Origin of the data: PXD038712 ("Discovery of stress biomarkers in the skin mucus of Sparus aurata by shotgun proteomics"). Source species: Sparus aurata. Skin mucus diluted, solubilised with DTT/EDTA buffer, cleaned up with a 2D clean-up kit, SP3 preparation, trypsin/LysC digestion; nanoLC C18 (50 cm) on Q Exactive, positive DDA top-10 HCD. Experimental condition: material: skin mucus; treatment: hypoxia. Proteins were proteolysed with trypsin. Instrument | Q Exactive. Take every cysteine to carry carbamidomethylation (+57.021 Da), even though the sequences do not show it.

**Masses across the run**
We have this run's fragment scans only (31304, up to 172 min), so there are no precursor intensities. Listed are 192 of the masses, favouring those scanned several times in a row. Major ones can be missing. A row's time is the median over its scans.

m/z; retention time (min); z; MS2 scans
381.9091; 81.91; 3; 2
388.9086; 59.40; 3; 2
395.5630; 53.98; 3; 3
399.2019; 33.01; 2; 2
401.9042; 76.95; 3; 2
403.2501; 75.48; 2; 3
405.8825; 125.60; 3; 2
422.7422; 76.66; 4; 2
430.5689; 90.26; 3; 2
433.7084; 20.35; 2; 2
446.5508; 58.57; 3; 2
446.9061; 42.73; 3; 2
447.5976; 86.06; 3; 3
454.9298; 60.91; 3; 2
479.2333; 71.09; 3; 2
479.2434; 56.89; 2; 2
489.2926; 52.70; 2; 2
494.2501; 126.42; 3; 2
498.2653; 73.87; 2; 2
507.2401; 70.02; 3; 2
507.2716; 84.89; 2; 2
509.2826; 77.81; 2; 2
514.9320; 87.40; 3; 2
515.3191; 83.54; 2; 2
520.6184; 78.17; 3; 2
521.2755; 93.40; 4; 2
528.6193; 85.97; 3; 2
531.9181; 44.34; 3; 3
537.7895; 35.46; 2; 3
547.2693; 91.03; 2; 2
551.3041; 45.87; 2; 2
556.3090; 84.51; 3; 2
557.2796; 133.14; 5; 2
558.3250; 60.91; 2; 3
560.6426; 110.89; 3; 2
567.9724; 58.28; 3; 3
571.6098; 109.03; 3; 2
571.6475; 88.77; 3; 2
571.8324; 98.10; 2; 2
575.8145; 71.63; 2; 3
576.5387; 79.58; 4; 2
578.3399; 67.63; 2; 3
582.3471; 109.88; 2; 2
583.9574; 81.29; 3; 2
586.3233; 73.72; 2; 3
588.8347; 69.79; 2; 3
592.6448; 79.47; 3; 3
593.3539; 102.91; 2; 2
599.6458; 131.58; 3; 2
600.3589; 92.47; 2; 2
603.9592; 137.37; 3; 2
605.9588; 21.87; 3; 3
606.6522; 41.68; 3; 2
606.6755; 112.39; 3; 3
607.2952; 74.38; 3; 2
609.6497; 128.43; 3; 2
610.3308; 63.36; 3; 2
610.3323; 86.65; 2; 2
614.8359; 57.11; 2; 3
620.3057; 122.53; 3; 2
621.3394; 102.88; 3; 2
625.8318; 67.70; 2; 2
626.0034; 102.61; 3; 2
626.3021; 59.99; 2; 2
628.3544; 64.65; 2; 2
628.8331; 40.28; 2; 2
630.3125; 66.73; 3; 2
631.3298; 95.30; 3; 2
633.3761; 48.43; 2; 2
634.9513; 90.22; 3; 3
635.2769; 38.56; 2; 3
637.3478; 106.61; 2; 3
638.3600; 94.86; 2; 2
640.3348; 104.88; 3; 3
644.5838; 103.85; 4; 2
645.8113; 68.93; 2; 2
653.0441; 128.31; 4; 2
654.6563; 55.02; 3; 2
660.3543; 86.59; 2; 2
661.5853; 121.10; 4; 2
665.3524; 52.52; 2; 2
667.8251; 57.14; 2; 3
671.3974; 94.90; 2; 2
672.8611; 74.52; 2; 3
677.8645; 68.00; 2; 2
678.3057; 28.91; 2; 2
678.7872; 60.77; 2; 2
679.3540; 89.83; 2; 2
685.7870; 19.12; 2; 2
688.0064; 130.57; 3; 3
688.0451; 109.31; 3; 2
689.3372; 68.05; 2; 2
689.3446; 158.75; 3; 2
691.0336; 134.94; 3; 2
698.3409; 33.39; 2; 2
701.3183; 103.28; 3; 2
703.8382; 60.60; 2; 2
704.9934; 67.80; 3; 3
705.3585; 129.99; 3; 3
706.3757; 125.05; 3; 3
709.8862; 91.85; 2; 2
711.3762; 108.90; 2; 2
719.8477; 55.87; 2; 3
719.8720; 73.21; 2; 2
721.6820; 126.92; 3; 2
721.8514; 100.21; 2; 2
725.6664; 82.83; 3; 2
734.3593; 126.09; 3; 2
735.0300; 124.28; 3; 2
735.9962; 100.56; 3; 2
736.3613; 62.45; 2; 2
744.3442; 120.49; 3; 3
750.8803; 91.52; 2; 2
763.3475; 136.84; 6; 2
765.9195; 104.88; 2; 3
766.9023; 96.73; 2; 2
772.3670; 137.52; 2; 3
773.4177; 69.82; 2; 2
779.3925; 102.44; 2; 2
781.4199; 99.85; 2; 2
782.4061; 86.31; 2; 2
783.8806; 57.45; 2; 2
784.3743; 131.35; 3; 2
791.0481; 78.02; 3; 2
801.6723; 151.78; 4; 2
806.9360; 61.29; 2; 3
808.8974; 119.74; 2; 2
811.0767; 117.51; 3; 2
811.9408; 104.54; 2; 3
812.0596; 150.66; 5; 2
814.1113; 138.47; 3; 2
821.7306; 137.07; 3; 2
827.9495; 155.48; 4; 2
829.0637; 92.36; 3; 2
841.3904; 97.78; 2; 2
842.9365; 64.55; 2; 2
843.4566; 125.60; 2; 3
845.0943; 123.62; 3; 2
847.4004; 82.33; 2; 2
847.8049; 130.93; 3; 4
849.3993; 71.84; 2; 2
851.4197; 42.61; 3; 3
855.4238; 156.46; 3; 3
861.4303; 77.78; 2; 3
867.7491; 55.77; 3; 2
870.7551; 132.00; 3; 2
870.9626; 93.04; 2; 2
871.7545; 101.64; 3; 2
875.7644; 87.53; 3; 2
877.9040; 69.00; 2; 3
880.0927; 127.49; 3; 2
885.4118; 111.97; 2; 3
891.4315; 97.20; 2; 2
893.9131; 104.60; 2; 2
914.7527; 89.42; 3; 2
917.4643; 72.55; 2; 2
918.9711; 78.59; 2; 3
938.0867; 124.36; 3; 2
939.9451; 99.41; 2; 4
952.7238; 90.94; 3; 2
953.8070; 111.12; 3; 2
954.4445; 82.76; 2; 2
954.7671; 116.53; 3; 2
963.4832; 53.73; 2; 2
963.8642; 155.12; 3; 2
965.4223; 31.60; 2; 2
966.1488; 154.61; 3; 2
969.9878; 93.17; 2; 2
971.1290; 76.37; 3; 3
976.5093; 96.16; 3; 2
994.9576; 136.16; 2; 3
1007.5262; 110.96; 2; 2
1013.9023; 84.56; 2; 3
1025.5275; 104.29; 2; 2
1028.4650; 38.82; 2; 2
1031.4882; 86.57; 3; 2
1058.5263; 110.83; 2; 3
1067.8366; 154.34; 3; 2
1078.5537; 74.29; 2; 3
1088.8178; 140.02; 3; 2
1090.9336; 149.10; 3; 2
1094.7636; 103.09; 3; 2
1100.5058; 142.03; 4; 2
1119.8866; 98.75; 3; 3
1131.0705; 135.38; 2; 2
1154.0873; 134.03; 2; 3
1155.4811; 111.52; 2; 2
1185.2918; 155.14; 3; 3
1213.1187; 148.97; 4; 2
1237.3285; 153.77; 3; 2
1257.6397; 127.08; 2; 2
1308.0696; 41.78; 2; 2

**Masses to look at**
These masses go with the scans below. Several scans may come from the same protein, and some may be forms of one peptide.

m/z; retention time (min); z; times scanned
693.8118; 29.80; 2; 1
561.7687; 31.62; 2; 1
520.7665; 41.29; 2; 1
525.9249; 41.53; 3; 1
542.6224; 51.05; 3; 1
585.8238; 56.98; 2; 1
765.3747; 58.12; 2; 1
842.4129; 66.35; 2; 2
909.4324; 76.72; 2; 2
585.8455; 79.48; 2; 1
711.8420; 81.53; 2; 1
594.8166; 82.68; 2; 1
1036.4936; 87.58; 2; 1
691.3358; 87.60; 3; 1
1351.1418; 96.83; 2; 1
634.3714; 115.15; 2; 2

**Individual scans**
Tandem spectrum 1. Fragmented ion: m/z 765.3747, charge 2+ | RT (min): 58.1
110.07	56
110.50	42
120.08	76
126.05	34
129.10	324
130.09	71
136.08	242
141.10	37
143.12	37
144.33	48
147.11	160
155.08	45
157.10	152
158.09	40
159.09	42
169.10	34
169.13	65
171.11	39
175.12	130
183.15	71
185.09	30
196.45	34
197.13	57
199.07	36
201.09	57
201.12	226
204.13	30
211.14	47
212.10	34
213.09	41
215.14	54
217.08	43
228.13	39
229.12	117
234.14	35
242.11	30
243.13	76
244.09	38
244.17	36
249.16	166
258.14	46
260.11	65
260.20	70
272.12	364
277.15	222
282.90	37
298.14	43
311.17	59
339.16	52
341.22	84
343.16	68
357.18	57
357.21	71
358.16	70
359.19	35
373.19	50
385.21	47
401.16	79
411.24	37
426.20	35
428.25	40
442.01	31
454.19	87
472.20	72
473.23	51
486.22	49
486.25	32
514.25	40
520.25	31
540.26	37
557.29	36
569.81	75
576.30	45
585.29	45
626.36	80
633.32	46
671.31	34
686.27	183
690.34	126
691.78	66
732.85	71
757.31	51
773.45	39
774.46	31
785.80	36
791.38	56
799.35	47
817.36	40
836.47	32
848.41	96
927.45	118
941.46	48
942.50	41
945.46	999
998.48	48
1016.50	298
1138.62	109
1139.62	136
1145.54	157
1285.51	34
Ions assigned: a2+ 129.10; y1-NH3+ 130.09; AP-CO internal 141.10; y1+ 147.11; PG internal 155.08; b2+ 157.10; AP internal 169.10; EA internal 201.09; DI-CO internal 201.12; IE-CO internal 215.14; DI internal 229.12; IE internal 243.13; y2+ 260.20; b3+ 272.12; EAP internal 298.14; y3-H2O+ 357.21; DIE internal 358.16; b4+ 385.21; y11++ 473.23; a5+ 486.25; b5+ 514.25; a6+ 557.29; y6+ 576.30; b6+ 585.29; y7+ 633.32; y8+ 690.34; y9+ 791.38; y10+ 848.41; y11-H2O+ 927.45; y11+ 945.46; y12-H2O+ 998.48; y12+ 1016.50; y13+ 1145.54
Sequences that fit: {"GVDIEAPGTGGGGSDLK": 0.99}

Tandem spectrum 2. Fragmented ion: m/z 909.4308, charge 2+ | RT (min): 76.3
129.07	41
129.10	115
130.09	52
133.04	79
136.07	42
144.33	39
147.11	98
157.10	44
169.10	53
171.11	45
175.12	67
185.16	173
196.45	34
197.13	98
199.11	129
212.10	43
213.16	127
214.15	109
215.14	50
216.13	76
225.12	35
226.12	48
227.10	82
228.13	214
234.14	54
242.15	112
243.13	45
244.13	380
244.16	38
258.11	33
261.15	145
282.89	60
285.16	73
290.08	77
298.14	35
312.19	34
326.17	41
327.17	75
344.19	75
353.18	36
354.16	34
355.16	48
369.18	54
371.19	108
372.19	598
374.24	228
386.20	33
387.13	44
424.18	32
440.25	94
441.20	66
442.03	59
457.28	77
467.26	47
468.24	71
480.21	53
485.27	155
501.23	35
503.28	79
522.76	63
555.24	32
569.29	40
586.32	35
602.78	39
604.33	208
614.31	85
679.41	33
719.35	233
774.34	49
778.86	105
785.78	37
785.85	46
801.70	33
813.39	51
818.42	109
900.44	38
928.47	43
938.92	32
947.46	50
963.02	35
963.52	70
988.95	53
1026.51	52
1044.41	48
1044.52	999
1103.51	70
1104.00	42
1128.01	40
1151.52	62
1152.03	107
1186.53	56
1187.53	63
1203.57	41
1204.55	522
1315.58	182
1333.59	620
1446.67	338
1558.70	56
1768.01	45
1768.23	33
Ions assigned: y1-H2O+ 129.10; y1-NH3+ 130.09; imm C(cam) 133.04; y1+ 147.11; GV internal 157.10; GL internal 171.11; PE-CO internal 199.11; QI-CO internal 214.15; IE-CO internal 215.14; a3+ 216.13; IE-H2O internal 225.12; b3-H2O+ 226.12; PE internal 227.10; VQ internal 228.13; QI internal 242.15; IE internal 243.13; b3+ 244.13; GVQ internal 285.16; EC internal 290.08; PEV internal 326.17; a4+ 344.19; QIE-H2O internal 353.18; b4-NH3+ 355.16; QIE internal 371.19; b4+ 372.19; y4+ 374.24; ECP internal 387.13; PEVD internal 441.20; a5+ 457.28; b5-H2O+ 467.26; b5-NH3+ 468.24; b5+ 485.27; y5+ 503.28; y10++ 522.76; y6-H2O+ 586.32; y11++ 602.78; y6+ 604.33; b6+ 614.31; y7+ 719.35; b7+ 774.34; y14-H2O++ 778.86; y8+ 818.42; y9+ 947.46; y10-H2O+ 1026.51; y10+ 1044.52; y11-H2O+ 1186.53; y11-NH3+ 1187.53; y11+ 1204.55; b12+ 1315.58; y12+ 1333.59; y13+ 1446.67
Sequences that fit: {"SGVQIECPEVDTEGGLK": 0.99}

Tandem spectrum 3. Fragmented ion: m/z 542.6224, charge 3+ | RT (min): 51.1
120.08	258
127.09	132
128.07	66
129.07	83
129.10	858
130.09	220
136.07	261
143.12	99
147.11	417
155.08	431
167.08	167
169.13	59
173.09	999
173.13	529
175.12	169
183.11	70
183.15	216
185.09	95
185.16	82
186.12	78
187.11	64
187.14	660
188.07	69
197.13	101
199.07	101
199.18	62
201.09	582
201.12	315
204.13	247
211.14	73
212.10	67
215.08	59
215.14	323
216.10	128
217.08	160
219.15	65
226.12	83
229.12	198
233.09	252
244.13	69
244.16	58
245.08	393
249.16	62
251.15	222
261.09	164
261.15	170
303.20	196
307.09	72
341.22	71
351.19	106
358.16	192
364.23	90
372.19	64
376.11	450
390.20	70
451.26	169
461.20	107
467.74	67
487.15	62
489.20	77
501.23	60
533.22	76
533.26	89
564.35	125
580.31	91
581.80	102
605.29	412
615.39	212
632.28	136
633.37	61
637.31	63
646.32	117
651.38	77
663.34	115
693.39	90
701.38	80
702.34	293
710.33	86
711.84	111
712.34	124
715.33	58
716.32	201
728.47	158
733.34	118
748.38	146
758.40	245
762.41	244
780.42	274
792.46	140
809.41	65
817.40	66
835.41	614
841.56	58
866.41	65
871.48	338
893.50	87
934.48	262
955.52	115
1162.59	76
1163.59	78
Ions assigned: y1-H2O+ 129.10; y1-NH3+ 130.09; y1+ 147.11; a2+ 173.13; b2-H2O+ 183.11; b2+ 201.12; y2-NH3+ 244.13; y2+ 261.15; LHL internal 364.23; y3-H2O+ 372.19; y3+ 390.20; b4+ 451.26; y4-NH3+ 501.23; b5+ 564.35; y5+ 605.29; b6-H2O+ 633.37; b6+ 651.38; y6-H2O+ 715.33; y6-NH3+ 716.32; y6+ 733.34; b7-H2O+ 762.41; b7+ 780.42; b8+ 893.50
Sequences that fit: {"TVLHLSEIQSQENK": 0.99}

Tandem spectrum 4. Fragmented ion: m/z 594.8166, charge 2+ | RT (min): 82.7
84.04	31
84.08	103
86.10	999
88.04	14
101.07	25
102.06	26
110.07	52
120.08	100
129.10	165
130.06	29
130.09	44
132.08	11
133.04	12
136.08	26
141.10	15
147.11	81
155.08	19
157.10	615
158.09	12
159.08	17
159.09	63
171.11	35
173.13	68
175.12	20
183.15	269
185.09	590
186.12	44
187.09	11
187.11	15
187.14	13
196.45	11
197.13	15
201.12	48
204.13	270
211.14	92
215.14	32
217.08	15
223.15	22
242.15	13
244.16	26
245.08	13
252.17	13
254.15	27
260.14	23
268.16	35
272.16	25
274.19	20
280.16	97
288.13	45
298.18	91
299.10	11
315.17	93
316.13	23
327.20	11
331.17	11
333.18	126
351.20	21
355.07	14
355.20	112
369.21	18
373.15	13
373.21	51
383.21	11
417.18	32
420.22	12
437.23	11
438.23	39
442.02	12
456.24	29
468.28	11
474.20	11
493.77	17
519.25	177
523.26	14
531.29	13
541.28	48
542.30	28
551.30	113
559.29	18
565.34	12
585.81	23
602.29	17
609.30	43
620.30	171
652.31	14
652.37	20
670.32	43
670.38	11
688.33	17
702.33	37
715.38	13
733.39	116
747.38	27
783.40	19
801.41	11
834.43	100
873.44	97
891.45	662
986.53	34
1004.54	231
Ions assigned: imm E-H2O 84.04; imm K-NH3 84.08; imm L/I 86.10; imm E 102.06; y1-H2O+ 129.10; y1-NH3+ 130.09; y1+ 147.11; a2+ 157.10; GT internal 159.08; imm W 159.09; IG internal 171.11; PI-CO internal 183.15; b2+ 185.09; y2-H2O+ 186.12; y2-NH3+ 187.11; TL-CO internal 187.14; TL-H2O internal 197.13; y2+ 204.13; PI internal 211.14; TL internal 215.14; IGT-H2O internal 254.15; TW-CO internal 260.14; PIG internal 268.16; IGT internal 272.16; b3-H2O+ 280.16; TW internal 288.13; b3+ 298.18; y3-H2O+ 315.17; WE internal 316.13; a4+ 327.20; y3+ 333.18; b4+ 355.20; PIGT internal 369.21; WEG internal 373.15; GTLT internal 373.21; TWE internal 417.18; y8-H2O++ 437.23; b5-H2O+ 438.23; b5+ 456.24; TWEG internal 474.20; y9-H2O++ 493.77; y4+ 519.25; y10-H2O++ 542.30; y10++ 551.30; p-H2O++ 585.81; y5-H2O+ 602.29; y5+ 620.30; b7-H2O+ 652.37; b7+ 670.38; y6-H2O+ 715.38; y6+ 733.39; y7+ 834.43; y8-H2O+ 873.44; y8+ 891.45; y9-H2O+ 986.53; y9+ 1004.54
Sequences that fit: {"SPIGTLTWEGK": 0.99}

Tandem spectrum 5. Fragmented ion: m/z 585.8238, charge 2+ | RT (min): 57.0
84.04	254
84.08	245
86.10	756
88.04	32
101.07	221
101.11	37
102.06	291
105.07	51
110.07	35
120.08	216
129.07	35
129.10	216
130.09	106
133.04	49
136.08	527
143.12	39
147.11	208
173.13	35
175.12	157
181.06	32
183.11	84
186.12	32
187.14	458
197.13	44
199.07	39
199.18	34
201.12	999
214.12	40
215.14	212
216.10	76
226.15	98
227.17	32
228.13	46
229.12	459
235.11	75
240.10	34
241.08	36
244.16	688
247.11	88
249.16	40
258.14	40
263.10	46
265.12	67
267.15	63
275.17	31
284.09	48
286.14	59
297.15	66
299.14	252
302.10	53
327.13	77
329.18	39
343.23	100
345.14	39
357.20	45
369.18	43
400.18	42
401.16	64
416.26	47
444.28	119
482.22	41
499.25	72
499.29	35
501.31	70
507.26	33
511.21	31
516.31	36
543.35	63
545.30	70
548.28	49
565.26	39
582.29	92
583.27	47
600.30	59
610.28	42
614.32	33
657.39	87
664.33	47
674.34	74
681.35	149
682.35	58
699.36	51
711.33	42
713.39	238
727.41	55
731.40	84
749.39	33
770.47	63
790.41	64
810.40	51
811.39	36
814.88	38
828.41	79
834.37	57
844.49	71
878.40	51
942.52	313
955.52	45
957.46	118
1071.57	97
Ions assigned: imm E-H2O 84.04; imm K-NH3 84.08; imm L/I 86.10; imm D 88.04; imm K 101.11; imm E 102.06; y1-H2O+ 129.10; y1-NH3+ 130.09; y1+ 147.11; a2+ 201.12; y2-H2O+ 226.15; b2+ 229.12; y2+ 244.16; a3+ 258.14; EGD-H2O internal 284.09; b3+ 286.14; EGD internal 302.10; y3+ 343.23; GDLN internal 400.18; b4+ 401.16; y4+ 444.28; y5+ 543.35; b6-H2O+ 610.28; y6+ 657.39; y7+ 770.47; b8-H2O+ 810.40; b8-NH3+ 811.39; b8+ 828.41; y9+ 942.52; y10+ 1071.57
Sequences that fit: {"VEGDLNVTVPK": 0.99}
Probably co-isolated: IYRDLEQCEEQIR [z=3] - y1+ 175.12; y3+ 416.26; y4+ 545.30; b4+ 548.28; y5+ 674.34; b6+ 790.41; y6+ 834.37

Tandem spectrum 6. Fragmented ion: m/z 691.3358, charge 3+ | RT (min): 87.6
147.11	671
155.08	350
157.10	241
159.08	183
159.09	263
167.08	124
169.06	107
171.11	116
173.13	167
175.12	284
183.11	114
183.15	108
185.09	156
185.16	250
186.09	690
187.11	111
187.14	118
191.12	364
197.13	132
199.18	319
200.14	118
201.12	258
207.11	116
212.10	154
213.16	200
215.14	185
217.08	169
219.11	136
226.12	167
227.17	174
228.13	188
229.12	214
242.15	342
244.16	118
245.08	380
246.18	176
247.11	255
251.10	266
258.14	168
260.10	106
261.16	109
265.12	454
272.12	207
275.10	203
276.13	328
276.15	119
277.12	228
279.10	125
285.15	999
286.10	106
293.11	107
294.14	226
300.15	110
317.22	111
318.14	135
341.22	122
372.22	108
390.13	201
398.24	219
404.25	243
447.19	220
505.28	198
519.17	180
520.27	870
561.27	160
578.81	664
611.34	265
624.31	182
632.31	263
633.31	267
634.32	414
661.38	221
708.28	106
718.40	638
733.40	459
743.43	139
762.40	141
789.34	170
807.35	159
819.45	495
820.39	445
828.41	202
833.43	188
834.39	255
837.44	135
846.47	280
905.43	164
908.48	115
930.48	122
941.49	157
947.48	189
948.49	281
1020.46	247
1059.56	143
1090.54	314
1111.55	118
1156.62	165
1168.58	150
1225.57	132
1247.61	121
Ions assigned: y1+ 147.11; a2+ 191.12; b2+ 219.11; GTV internal 258.14; b3+ 276.13; y3+ 317.22; PGY internal 318.14; y4+ 404.25; PGYE internal 447.19; y13-H2O++ 624.31; y13++ 633.31; y7+ 661.38; b7+ 708.28; y8+ 718.40; b8-H2O+ 789.34; b8+ 807.35; y9+ 819.45; y10-H2O+ 930.48; y10+ 948.49; y11+ 1111.55; y12+ 1168.58; y13-H2O+ 1247.61
Sequences that fit: {"AFGTDSEVPGYETGGTVSGIK": 0.90}

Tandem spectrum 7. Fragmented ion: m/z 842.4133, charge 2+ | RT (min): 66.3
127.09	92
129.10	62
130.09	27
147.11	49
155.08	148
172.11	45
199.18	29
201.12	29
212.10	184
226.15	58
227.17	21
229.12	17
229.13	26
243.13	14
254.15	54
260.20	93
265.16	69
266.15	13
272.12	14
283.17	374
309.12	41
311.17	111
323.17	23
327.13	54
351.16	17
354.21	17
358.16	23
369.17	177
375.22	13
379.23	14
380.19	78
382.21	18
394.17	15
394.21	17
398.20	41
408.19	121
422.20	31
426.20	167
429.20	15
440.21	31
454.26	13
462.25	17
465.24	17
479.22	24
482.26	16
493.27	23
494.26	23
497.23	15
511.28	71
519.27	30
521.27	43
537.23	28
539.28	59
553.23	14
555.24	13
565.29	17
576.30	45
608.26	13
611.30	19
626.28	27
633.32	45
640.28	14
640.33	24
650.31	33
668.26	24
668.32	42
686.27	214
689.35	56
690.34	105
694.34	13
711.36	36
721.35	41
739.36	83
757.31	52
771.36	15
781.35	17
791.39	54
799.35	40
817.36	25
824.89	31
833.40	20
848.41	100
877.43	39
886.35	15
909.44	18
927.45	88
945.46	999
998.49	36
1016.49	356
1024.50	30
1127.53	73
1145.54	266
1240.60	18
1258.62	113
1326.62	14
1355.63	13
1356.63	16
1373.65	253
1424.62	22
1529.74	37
Compared with scan 1, this peptide measures about 154.08 Da heavier. Recurring here: that scan's y6+, y7+, y8+, y9+, y10+, y11+, y12+ and y13+. Shifted by that mass: scan 1's b2+ to 311.17 (b4+ here), b3+ to 426.20 (b5+ here), b4+ to 539.28 (b6+ here), b5+ to 668.32 (b7+ here), b6+ to 739.36 (b8+ here).
Ions assigned: a2+ 127.09; y1-H2O+ 129.10; y1-NH3+ 130.09; y1+ 147.11; b2+ 155.08; DI-CO internal 201.12; b3+ 212.10; DI internal 229.12; IE internal 243.13; PGV internal 254.15; y2+ 260.20; GVD internal 272.12; a4+ 283.17; b4+ 311.17; DIE internal 358.16; PGVD internal 369.17; y3+ 375.22; a5+ 398.20; b5-H2O+ 408.19; b5+ 426.20; DIEA internal 429.20; y4+ 462.25; PGVDI internal 482.26; a6+ 511.28; y5+ 519.27; b6-H2O+ 521.27; b6+ 539.28; y6+ 576.30; PGVDIE internal 611.30; y7+ 633.32; b7-H2O+ 650.31; b7+ 668.32; y8+ 690.34; a8+ 711.36; b8-H2O+ 721.35; b8+ 739.36; y9+ 791.39; p-H2O++ 833.40; y10+ 848.41; y11-H2O+ 927.45; y11+ 945.46; y12-H2O+ 998.49; y12+ 1016.49; y13-H2O+ 1127.53; y13+ 1145.54; y14-H2O+ 1240.60; y14+ 1258.62; y15-H2O+ 1355.63; y15-H2O+ 13C 1356.63; y15+ 1373.65; b17+ 1424.62; y17+ 1529.74
Sequences that fit: {"GPGVDIEAPGTGGGGSDLK": 0.99}

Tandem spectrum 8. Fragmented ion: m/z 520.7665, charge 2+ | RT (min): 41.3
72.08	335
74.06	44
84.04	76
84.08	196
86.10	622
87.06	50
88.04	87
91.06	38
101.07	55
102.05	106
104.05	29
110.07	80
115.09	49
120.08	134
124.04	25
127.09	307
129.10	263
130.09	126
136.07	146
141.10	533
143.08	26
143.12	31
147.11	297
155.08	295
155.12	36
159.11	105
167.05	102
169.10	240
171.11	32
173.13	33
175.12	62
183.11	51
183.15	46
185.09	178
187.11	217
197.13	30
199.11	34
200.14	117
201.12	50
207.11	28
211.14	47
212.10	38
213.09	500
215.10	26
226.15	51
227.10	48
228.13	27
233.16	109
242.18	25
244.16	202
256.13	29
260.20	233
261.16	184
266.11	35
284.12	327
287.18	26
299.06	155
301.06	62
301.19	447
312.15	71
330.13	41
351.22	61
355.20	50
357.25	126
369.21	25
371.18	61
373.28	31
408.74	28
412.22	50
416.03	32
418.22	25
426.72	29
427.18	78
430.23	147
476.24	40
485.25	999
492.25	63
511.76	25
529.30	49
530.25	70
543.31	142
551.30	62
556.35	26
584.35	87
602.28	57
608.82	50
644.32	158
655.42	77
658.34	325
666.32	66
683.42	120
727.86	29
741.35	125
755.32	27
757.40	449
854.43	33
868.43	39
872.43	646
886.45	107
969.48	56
Ions assigned: imm V 72.08; imm E-H2O 84.04; imm K-NH3 84.08; imm L/I 86.10; imm D 88.04; imm E 102.05; GP-CO internal 127.09; y1-H2O+ 129.10; y1-NH3+ 130.09; a2+ 141.10; y1+ 147.11; GP internal 155.08; b2+ 169.10; PD-CO internal 185.09; DV-CO internal 187.11; PD internal 213.09; DV internal 215.10; y2-H2O+ 226.15; y2+ 244.16; a3+ 256.13; b3-H2O+ 266.11; b3+ 284.12; y3+ 301.19; PDV internal 312.15; DVD internal 330.13; y4-H2O+ 412.22; PDVD internal 427.18; y4+ 430.23; y9-H2O++ 476.24; y9++ 485.25; p-H2O++ 511.76; y5+ 543.31; y6+ 658.34; y7+ 757.40; y8+ 872.43; y9+ 969.48
Sequences that fit: {"APDVDIEGPK": 0.98}

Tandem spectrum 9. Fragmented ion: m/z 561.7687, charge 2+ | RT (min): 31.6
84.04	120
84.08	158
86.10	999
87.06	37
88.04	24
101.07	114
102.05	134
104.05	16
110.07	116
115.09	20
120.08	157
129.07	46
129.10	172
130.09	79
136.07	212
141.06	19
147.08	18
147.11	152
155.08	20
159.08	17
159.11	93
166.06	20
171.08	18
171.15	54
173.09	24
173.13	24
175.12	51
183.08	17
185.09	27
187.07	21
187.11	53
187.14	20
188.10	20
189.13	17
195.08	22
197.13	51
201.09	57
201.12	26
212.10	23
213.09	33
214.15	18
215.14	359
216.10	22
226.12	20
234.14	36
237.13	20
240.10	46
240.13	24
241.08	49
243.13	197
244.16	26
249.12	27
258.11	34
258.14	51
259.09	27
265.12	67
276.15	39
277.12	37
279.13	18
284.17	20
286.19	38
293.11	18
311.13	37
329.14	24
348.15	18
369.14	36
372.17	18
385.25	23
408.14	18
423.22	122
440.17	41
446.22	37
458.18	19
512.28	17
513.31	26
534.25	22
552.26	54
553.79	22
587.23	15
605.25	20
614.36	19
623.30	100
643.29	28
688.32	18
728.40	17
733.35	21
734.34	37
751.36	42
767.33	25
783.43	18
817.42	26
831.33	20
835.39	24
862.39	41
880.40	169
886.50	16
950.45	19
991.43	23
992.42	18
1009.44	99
Ions assigned: imm E-H2O 84.04; imm K-NH3 84.08; imm L/I 86.10; imm Q 101.07; imm E 102.05; imm F 120.08; y1-H2O+ 129.10; y1-NH3+ 130.09; y1+ 147.11; AE-CO internal 173.09; AE-H2O internal 183.08; AE internal 201.09; a2+ 215.14; EQ-H2O internal 240.10; EE-H2O internal 241.08; b2+ 243.13; EF-CO internal 249.12; EQ internal 258.11; y2-H2O+ 258.14; EE internal 259.09; y2+ 276.15; EF internal 277.12; EQA-H2O internal 311.13; EQA internal 329.14; AEF internal 348.15; b3+ 372.17; y3+ 423.22; EEQA internal 458.18; y4-H2O+ 534.25; y4+ 552.26; y5+ 623.30; y6-H2O+ 733.35; y6-NH3+ 734.34; y6+ 751.36; y7-H2O+ 862.39; y7+ 880.40; y8-H2O+ 991.43; y8-NH3+ 992.42; y8+ 1009.44
Sequences that fit: {"IEEQAEFEK": 0.99}

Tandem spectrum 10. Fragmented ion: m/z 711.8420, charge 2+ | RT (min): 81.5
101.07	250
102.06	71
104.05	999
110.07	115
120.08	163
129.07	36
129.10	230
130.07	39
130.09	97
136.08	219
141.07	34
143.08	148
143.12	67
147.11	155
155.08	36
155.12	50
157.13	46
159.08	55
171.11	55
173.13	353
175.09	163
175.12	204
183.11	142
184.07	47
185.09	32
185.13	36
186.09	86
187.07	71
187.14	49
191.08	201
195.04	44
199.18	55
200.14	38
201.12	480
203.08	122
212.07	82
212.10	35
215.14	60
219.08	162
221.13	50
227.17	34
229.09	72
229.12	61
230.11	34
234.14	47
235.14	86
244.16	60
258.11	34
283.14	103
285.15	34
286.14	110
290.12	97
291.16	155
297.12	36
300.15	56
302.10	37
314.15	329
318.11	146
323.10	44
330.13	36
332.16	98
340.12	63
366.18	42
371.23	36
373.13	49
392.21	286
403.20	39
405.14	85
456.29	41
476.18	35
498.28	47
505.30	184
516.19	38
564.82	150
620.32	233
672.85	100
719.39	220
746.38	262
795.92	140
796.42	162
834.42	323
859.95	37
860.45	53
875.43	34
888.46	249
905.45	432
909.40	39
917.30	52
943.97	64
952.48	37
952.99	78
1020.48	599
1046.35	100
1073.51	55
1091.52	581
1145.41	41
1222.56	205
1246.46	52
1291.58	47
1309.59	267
Ions assigned: imm M 104.05; y1-H2O+ 129.10; y1-NH3+ 130.09; TG-H2O internal 141.07; y1+ 147.11; TG internal 159.08; a2+ 173.13; MA-CO internal 175.09; b2-H2O+ 183.11; AD internal 187.07; LT-CO internal 187.14; SM-CO internal 191.08; b2+ 201.12; MA internal 203.08; LT internal 215.14; SM internal 219.08; DL internal 229.12; y2+ 234.14; ADA internal 258.11; ADV internal 286.14; SMA internal 290.12; y3+ 291.16; DAD internal 302.10; b3-H2O+ 314.15; MAD internal 318.11; DVD internal 330.13; b3+ 332.16; ADAD internal 373.13; y4+ 392.21; b4+ 403.20; SMAD internal 405.14; y5+ 505.30; y6+ 620.32; y7+ 719.39; y8+ 834.42; y9+ 905.45; y10+ 1020.48; y11-H2O+ 1073.51; y11+ 1091.52; y12+ 1222.56; y13-H2O+ 1291.58; y13+ 1309.59
Sequences that fit: {"ISMADADVDLTGSK": 0.99}

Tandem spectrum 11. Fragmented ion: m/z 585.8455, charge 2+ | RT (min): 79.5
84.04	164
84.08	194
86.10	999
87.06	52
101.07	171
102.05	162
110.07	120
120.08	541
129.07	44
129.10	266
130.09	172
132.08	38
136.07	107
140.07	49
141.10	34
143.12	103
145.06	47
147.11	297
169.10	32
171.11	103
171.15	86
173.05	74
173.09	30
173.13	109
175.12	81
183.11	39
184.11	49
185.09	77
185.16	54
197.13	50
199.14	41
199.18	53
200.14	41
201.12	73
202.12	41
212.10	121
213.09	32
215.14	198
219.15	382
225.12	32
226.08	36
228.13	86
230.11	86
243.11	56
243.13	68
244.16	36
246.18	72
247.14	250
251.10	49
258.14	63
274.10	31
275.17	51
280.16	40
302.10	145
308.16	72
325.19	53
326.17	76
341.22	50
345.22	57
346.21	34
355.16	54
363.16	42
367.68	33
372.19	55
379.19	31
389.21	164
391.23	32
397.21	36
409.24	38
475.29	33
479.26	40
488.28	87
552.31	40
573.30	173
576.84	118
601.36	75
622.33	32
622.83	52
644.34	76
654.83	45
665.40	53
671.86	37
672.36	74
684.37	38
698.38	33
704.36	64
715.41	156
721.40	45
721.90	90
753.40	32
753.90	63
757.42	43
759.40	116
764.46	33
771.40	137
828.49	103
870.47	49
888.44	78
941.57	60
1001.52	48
Ions assigned: imm Q-NH3 84.04; imm K-NH3 84.08; imm L/I 86.10; imm N 87.06; a1+ 101.07; y1-H2O+ 129.10; y1-NH3+ 130.09; y1+ 147.11; a2+ 202.12; b2-H2O+ 212.10; b2-NH3+ 213.09; b2+ 230.11; y2-NH3+ 258.14; y2+ 275.17; b3-H2O+ 325.19; b3-NH3+ 326.17; ILN internal 341.22; y3-NH3+ 372.19; y3+ 389.21; y4+ 488.28; b5-H2O+ 552.31; p-H2O++ 576.84; y5+ 601.36; b6-H2O+ 665.40; y6-NH3+ 698.38; y6+ 715.41; b7-H2O+ 764.46; y7+ 828.49; y8+ 941.57
Sequences that fit: {"QTILNLVNQK": 0.99}

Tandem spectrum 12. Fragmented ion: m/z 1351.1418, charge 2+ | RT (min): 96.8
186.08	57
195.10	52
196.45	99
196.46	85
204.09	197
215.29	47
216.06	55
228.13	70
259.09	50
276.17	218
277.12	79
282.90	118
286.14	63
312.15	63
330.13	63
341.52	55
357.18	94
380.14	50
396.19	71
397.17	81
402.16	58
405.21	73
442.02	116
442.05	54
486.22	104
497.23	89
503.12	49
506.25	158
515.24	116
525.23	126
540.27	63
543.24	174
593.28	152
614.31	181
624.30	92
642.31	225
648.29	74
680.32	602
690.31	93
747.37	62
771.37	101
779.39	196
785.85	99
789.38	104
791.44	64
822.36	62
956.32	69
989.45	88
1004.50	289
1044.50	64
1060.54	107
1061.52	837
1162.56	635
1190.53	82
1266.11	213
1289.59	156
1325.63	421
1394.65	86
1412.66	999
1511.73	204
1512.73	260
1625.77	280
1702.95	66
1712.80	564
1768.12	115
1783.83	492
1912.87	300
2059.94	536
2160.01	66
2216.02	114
Ions assigned: b3+ 228.13; EE internal 259.09; y2+ 276.17; FE internal 277.12; EGV internal 286.14; AEE internal 330.13; b4+ 357.18; EASN internal 402.16; y3+ 405.21; b5+ 486.22; y4+ 506.25; a6+ 515.24; b6-H2O+ 525.23; b6+ 543.24; y5+ 593.28; a7+ 614.31; b7-H2O+ 624.30; b7+ 642.31; y6+ 680.32; y14-H2O++ 747.37; b8-H2O+ 771.37; y7+ 779.39; b8+ 789.38; b10+ 989.45; y9+ 1004.50; y10-NH3+ 1044.50; y10+ 1061.52; y11+ 1162.56; b12+ 1190.53; b13+ 1289.59; y12+ 1325.63; y13-H2O+ 1394.65; y13+ 1412.66; y14+ 1511.73; y14+ 13C 1512.73; y15+ 1625.77; y16+ 1712.80; y17+ 1783.83; y18+ 1912.87; y19+ 2059.94; y21+ 2216.02
Sequences that fit: {"VGAEEGVFEASNVSYTGPQVSSTETR": 0.90}

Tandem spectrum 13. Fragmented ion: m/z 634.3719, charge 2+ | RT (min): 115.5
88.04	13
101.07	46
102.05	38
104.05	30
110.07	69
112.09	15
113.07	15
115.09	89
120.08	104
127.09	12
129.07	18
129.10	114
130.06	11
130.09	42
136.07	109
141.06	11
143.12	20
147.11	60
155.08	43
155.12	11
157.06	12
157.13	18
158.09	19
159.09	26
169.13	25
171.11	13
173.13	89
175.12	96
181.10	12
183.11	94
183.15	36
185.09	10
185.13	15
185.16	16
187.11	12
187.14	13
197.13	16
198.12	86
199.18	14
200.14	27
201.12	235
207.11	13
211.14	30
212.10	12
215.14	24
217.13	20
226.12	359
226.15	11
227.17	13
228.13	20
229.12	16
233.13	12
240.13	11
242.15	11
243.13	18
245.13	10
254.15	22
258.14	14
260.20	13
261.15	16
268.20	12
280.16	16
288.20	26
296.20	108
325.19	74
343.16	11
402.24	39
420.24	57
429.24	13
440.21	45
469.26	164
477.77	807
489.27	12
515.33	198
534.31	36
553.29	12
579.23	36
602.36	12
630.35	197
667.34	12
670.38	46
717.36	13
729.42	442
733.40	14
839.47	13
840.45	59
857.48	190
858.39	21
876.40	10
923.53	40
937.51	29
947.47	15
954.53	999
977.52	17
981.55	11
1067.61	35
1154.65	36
Ions assigned: imm D 88.04; imm Q 101.07; imm R-NH3 112.09; y1-NH3+ 158.09; a2+ 173.13; y1+ 175.12; b2-H2O+ 183.11; IP-CO internal 183.15; PQ-CO internal 198.12; QV-CO internal 200.14; b2+ 201.12; IP internal 211.14; PQ internal 226.12; QV internal 228.13; DL internal 229.12; y2+ 288.20; b3-H2O+ 296.20; PQV internal 325.19; QVD internal 343.16; y3+ 402.24; y7-H2O++ 420.24; y7++ 429.24; PQVD internal 440.21; y8-NH3++ 469.26; y8++ 477.77; y4+ 515.33; y9++ 534.31; PQVDL internal 553.29; y5+ 630.35; PQVDLN internal 667.34; y6+ 729.42; y7-H2O+ 839.47; y7-NH3+ 840.45; y7+ 857.48; y8-NH3+ 937.51; y8+ 954.53; y9+ 1067.61; y10+ 1154.65
Sequences that fit: {"ISIPQVDLNLR": 0.99}

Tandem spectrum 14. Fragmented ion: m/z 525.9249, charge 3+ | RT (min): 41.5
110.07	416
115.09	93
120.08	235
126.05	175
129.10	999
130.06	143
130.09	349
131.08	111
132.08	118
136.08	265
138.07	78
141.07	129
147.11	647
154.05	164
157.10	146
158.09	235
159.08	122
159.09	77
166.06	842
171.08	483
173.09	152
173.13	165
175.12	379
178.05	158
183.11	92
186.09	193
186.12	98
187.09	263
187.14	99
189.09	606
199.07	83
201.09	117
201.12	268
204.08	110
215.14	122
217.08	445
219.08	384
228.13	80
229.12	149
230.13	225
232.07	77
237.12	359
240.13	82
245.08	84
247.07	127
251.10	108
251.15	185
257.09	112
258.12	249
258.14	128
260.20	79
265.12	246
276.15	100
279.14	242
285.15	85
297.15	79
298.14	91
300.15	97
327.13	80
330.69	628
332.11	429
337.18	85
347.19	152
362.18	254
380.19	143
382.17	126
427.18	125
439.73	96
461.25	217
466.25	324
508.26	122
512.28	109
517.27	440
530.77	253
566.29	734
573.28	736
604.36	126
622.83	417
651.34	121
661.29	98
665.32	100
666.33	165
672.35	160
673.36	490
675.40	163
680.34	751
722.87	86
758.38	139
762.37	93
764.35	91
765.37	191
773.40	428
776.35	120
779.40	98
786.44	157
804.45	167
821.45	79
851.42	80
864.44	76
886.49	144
Ions assigned: y1-NH3+ 158.09; y1+ 175.12; a2+ 189.09; b2-H2O+ 199.07; b2+ 217.08; DLA internal 300.15; y5++ 330.69; b3+ 332.11; b4-H2O+ 427.18; y8++ 466.25; y9++ 530.77; y10++ 566.29; y11++ 622.83; y12++ 680.34; y6-NH3+ 758.38
Sequences that fit: {"SEDLAEGVDVRTER": 0.99}

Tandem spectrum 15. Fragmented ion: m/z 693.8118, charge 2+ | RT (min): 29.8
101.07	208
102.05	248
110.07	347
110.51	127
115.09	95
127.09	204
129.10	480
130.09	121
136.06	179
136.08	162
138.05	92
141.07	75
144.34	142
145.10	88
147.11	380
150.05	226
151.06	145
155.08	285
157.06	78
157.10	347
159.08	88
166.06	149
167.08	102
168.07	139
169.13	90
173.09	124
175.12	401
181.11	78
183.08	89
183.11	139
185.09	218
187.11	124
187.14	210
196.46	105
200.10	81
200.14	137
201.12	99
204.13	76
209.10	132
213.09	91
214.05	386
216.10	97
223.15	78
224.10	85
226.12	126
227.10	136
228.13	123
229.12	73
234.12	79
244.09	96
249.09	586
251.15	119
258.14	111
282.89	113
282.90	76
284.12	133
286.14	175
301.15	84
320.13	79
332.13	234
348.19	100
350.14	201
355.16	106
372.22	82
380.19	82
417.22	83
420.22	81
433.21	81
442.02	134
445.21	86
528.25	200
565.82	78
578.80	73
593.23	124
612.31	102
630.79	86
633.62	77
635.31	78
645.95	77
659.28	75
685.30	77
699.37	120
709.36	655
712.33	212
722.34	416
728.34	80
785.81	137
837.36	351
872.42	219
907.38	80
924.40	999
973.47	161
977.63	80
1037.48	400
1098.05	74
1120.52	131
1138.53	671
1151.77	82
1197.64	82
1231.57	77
Ions assigned: y1+ 175.12; b2-CH4SO+ 185.09; b2+ 249.09; b3-CH4SO+ 286.14; b3-H2O+ 332.13; b3+ 350.14; y4+ 420.22; b4-H2O+ 445.21; y6+ 635.31; p-NH3++ 685.30; y7+ 722.34; y8+ 837.36; y9-NH3+ 907.38; y9+ 924.40; y10+ 1037.48; y11-H2O+ 1120.52; y11+ 1138.53
Sequences that fit: {"TM[Oxidation]TLSDSTNTGSR": 0.99}

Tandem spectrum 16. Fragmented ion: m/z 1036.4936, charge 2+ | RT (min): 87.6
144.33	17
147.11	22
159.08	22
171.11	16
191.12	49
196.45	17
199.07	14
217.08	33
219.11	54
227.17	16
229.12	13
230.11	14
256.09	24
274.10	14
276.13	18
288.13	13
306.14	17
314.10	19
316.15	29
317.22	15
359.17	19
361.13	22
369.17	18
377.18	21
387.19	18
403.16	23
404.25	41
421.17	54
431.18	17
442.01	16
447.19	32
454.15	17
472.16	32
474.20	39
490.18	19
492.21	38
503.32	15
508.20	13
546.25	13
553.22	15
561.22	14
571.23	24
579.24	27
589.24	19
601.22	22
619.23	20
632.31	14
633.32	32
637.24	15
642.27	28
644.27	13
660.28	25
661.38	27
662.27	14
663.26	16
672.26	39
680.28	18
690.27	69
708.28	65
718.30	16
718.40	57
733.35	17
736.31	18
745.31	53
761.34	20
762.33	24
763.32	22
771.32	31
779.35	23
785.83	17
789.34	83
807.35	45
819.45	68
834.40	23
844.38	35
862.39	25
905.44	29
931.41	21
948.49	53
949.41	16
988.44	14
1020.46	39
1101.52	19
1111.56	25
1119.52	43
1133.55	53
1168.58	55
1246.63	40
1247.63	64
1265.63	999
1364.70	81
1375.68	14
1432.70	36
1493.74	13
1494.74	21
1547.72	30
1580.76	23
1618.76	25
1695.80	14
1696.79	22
Same neutral mass as scan 6, in a different charge state and at about the same time. Recurring here: that scan's y4+, y7+, y8+, y9+, y10+, y11+, y12+ and y13++.
Ions assigned: y1+ 147.11; GT internal 159.08; GI internal 171.11; a2+ 191.12; TD-H2O internal 199.07; TD internal 217.08; b2+ 219.11; EV internal 229.12; GTD-H2O internal 256.09; GTD internal 274.10; b3+ 276.13; FGT-H2O internal 288.13; FGT internal 306.14; SEV internal 316.15; y3+ 317.22; b4-H2O+ 359.17; GTDS internal 361.13; b4+ 377.18; y4+ 404.25; FGTD internal 421.17; DSEV internal 431.18; PGYE internal 447.19; b5-H2O+ 474.20; b5+ 492.21; y5+ 503.32; b6-H2O+ 561.22; b6+ 579.24; y13++ 633.32; y7+ 661.38; a7+ 680.28; b7-H2O+ 690.27; b7+ 708.28; y8+ 718.40; a8+ 779.35; b8-H2O+ 789.34; b8+ 807.35; y9+ 819.45; y10+ 948.49; y11+ 1111.56; y12+ 1168.58; y13-H2O+ 1247.63; y13+ 1265.63; y14+ 1364.70; y15+ 1493.74; y15+ 13C 1494.74; y16+ 1580.76; y17+ 1695.80; y17+ 13C 1696.79
Sequences that fit: {"AFGTDSEVPGYETGGTVSGIK": 0.99}

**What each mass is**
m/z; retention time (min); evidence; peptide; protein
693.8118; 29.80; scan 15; TM[Oxidation]TLSDSTNTGSR; AHNAK
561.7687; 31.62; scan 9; IEEQAEFEK; SACM1L
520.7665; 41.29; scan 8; APDVDIEGPK; AHNAK
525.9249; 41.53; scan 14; SEDLAEGVDVRTER; AHNAK
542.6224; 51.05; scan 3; TVLHLSEIQSQENK; SACM1L
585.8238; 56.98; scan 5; VEGDLNVTVPK; AHNAK
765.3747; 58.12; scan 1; GVDIEAPGTGGGGSDLK; AHNAK
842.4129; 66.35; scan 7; GPGVDIEAPGTGGGGSDLK; AHNAK
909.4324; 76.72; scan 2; SGVQIECPEVDTEGGLK; AHNAK
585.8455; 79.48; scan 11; QTILNLVNQK; SACM1L
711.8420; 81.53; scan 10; ISMADADVDLTGSK; AHNAK
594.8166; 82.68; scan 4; SPIGTLTWEGK; AHNAK
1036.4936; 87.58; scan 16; AFGTDSEVPGYETGGTVSGIK; AHNAK
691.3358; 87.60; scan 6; AFGTDSEVPGYETGGTVSGIK; AHNAK
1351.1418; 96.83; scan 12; VGAEEGVFEASNVSYTGPQVSSTETR; AHNAK
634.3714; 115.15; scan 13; ISIPQVDLNLR; AHNAK

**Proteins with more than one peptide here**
- Scans 1, 2, 4, 5, 6, 7, 8, 10, 12, 13, 14, 15 and 16: 12 peptides of AHNAK nucleoprotein (AHNAK, A0A671VWS5). These scans cover residues 38-48, 81-94, 159-184, 242-254, 354-367, 385-405, 517-527, 574-592, 625-641, 825-835 and 1253-1262 of its 6582 residues.
- Scans 3, 9 and 11: 3 peptides of SAC1 like phosphatidylinositide phosphatase a (SACM1L, A0A671VJ14). These scans cover residues 102-115, 301-310 and 423-431 of its 586 residues.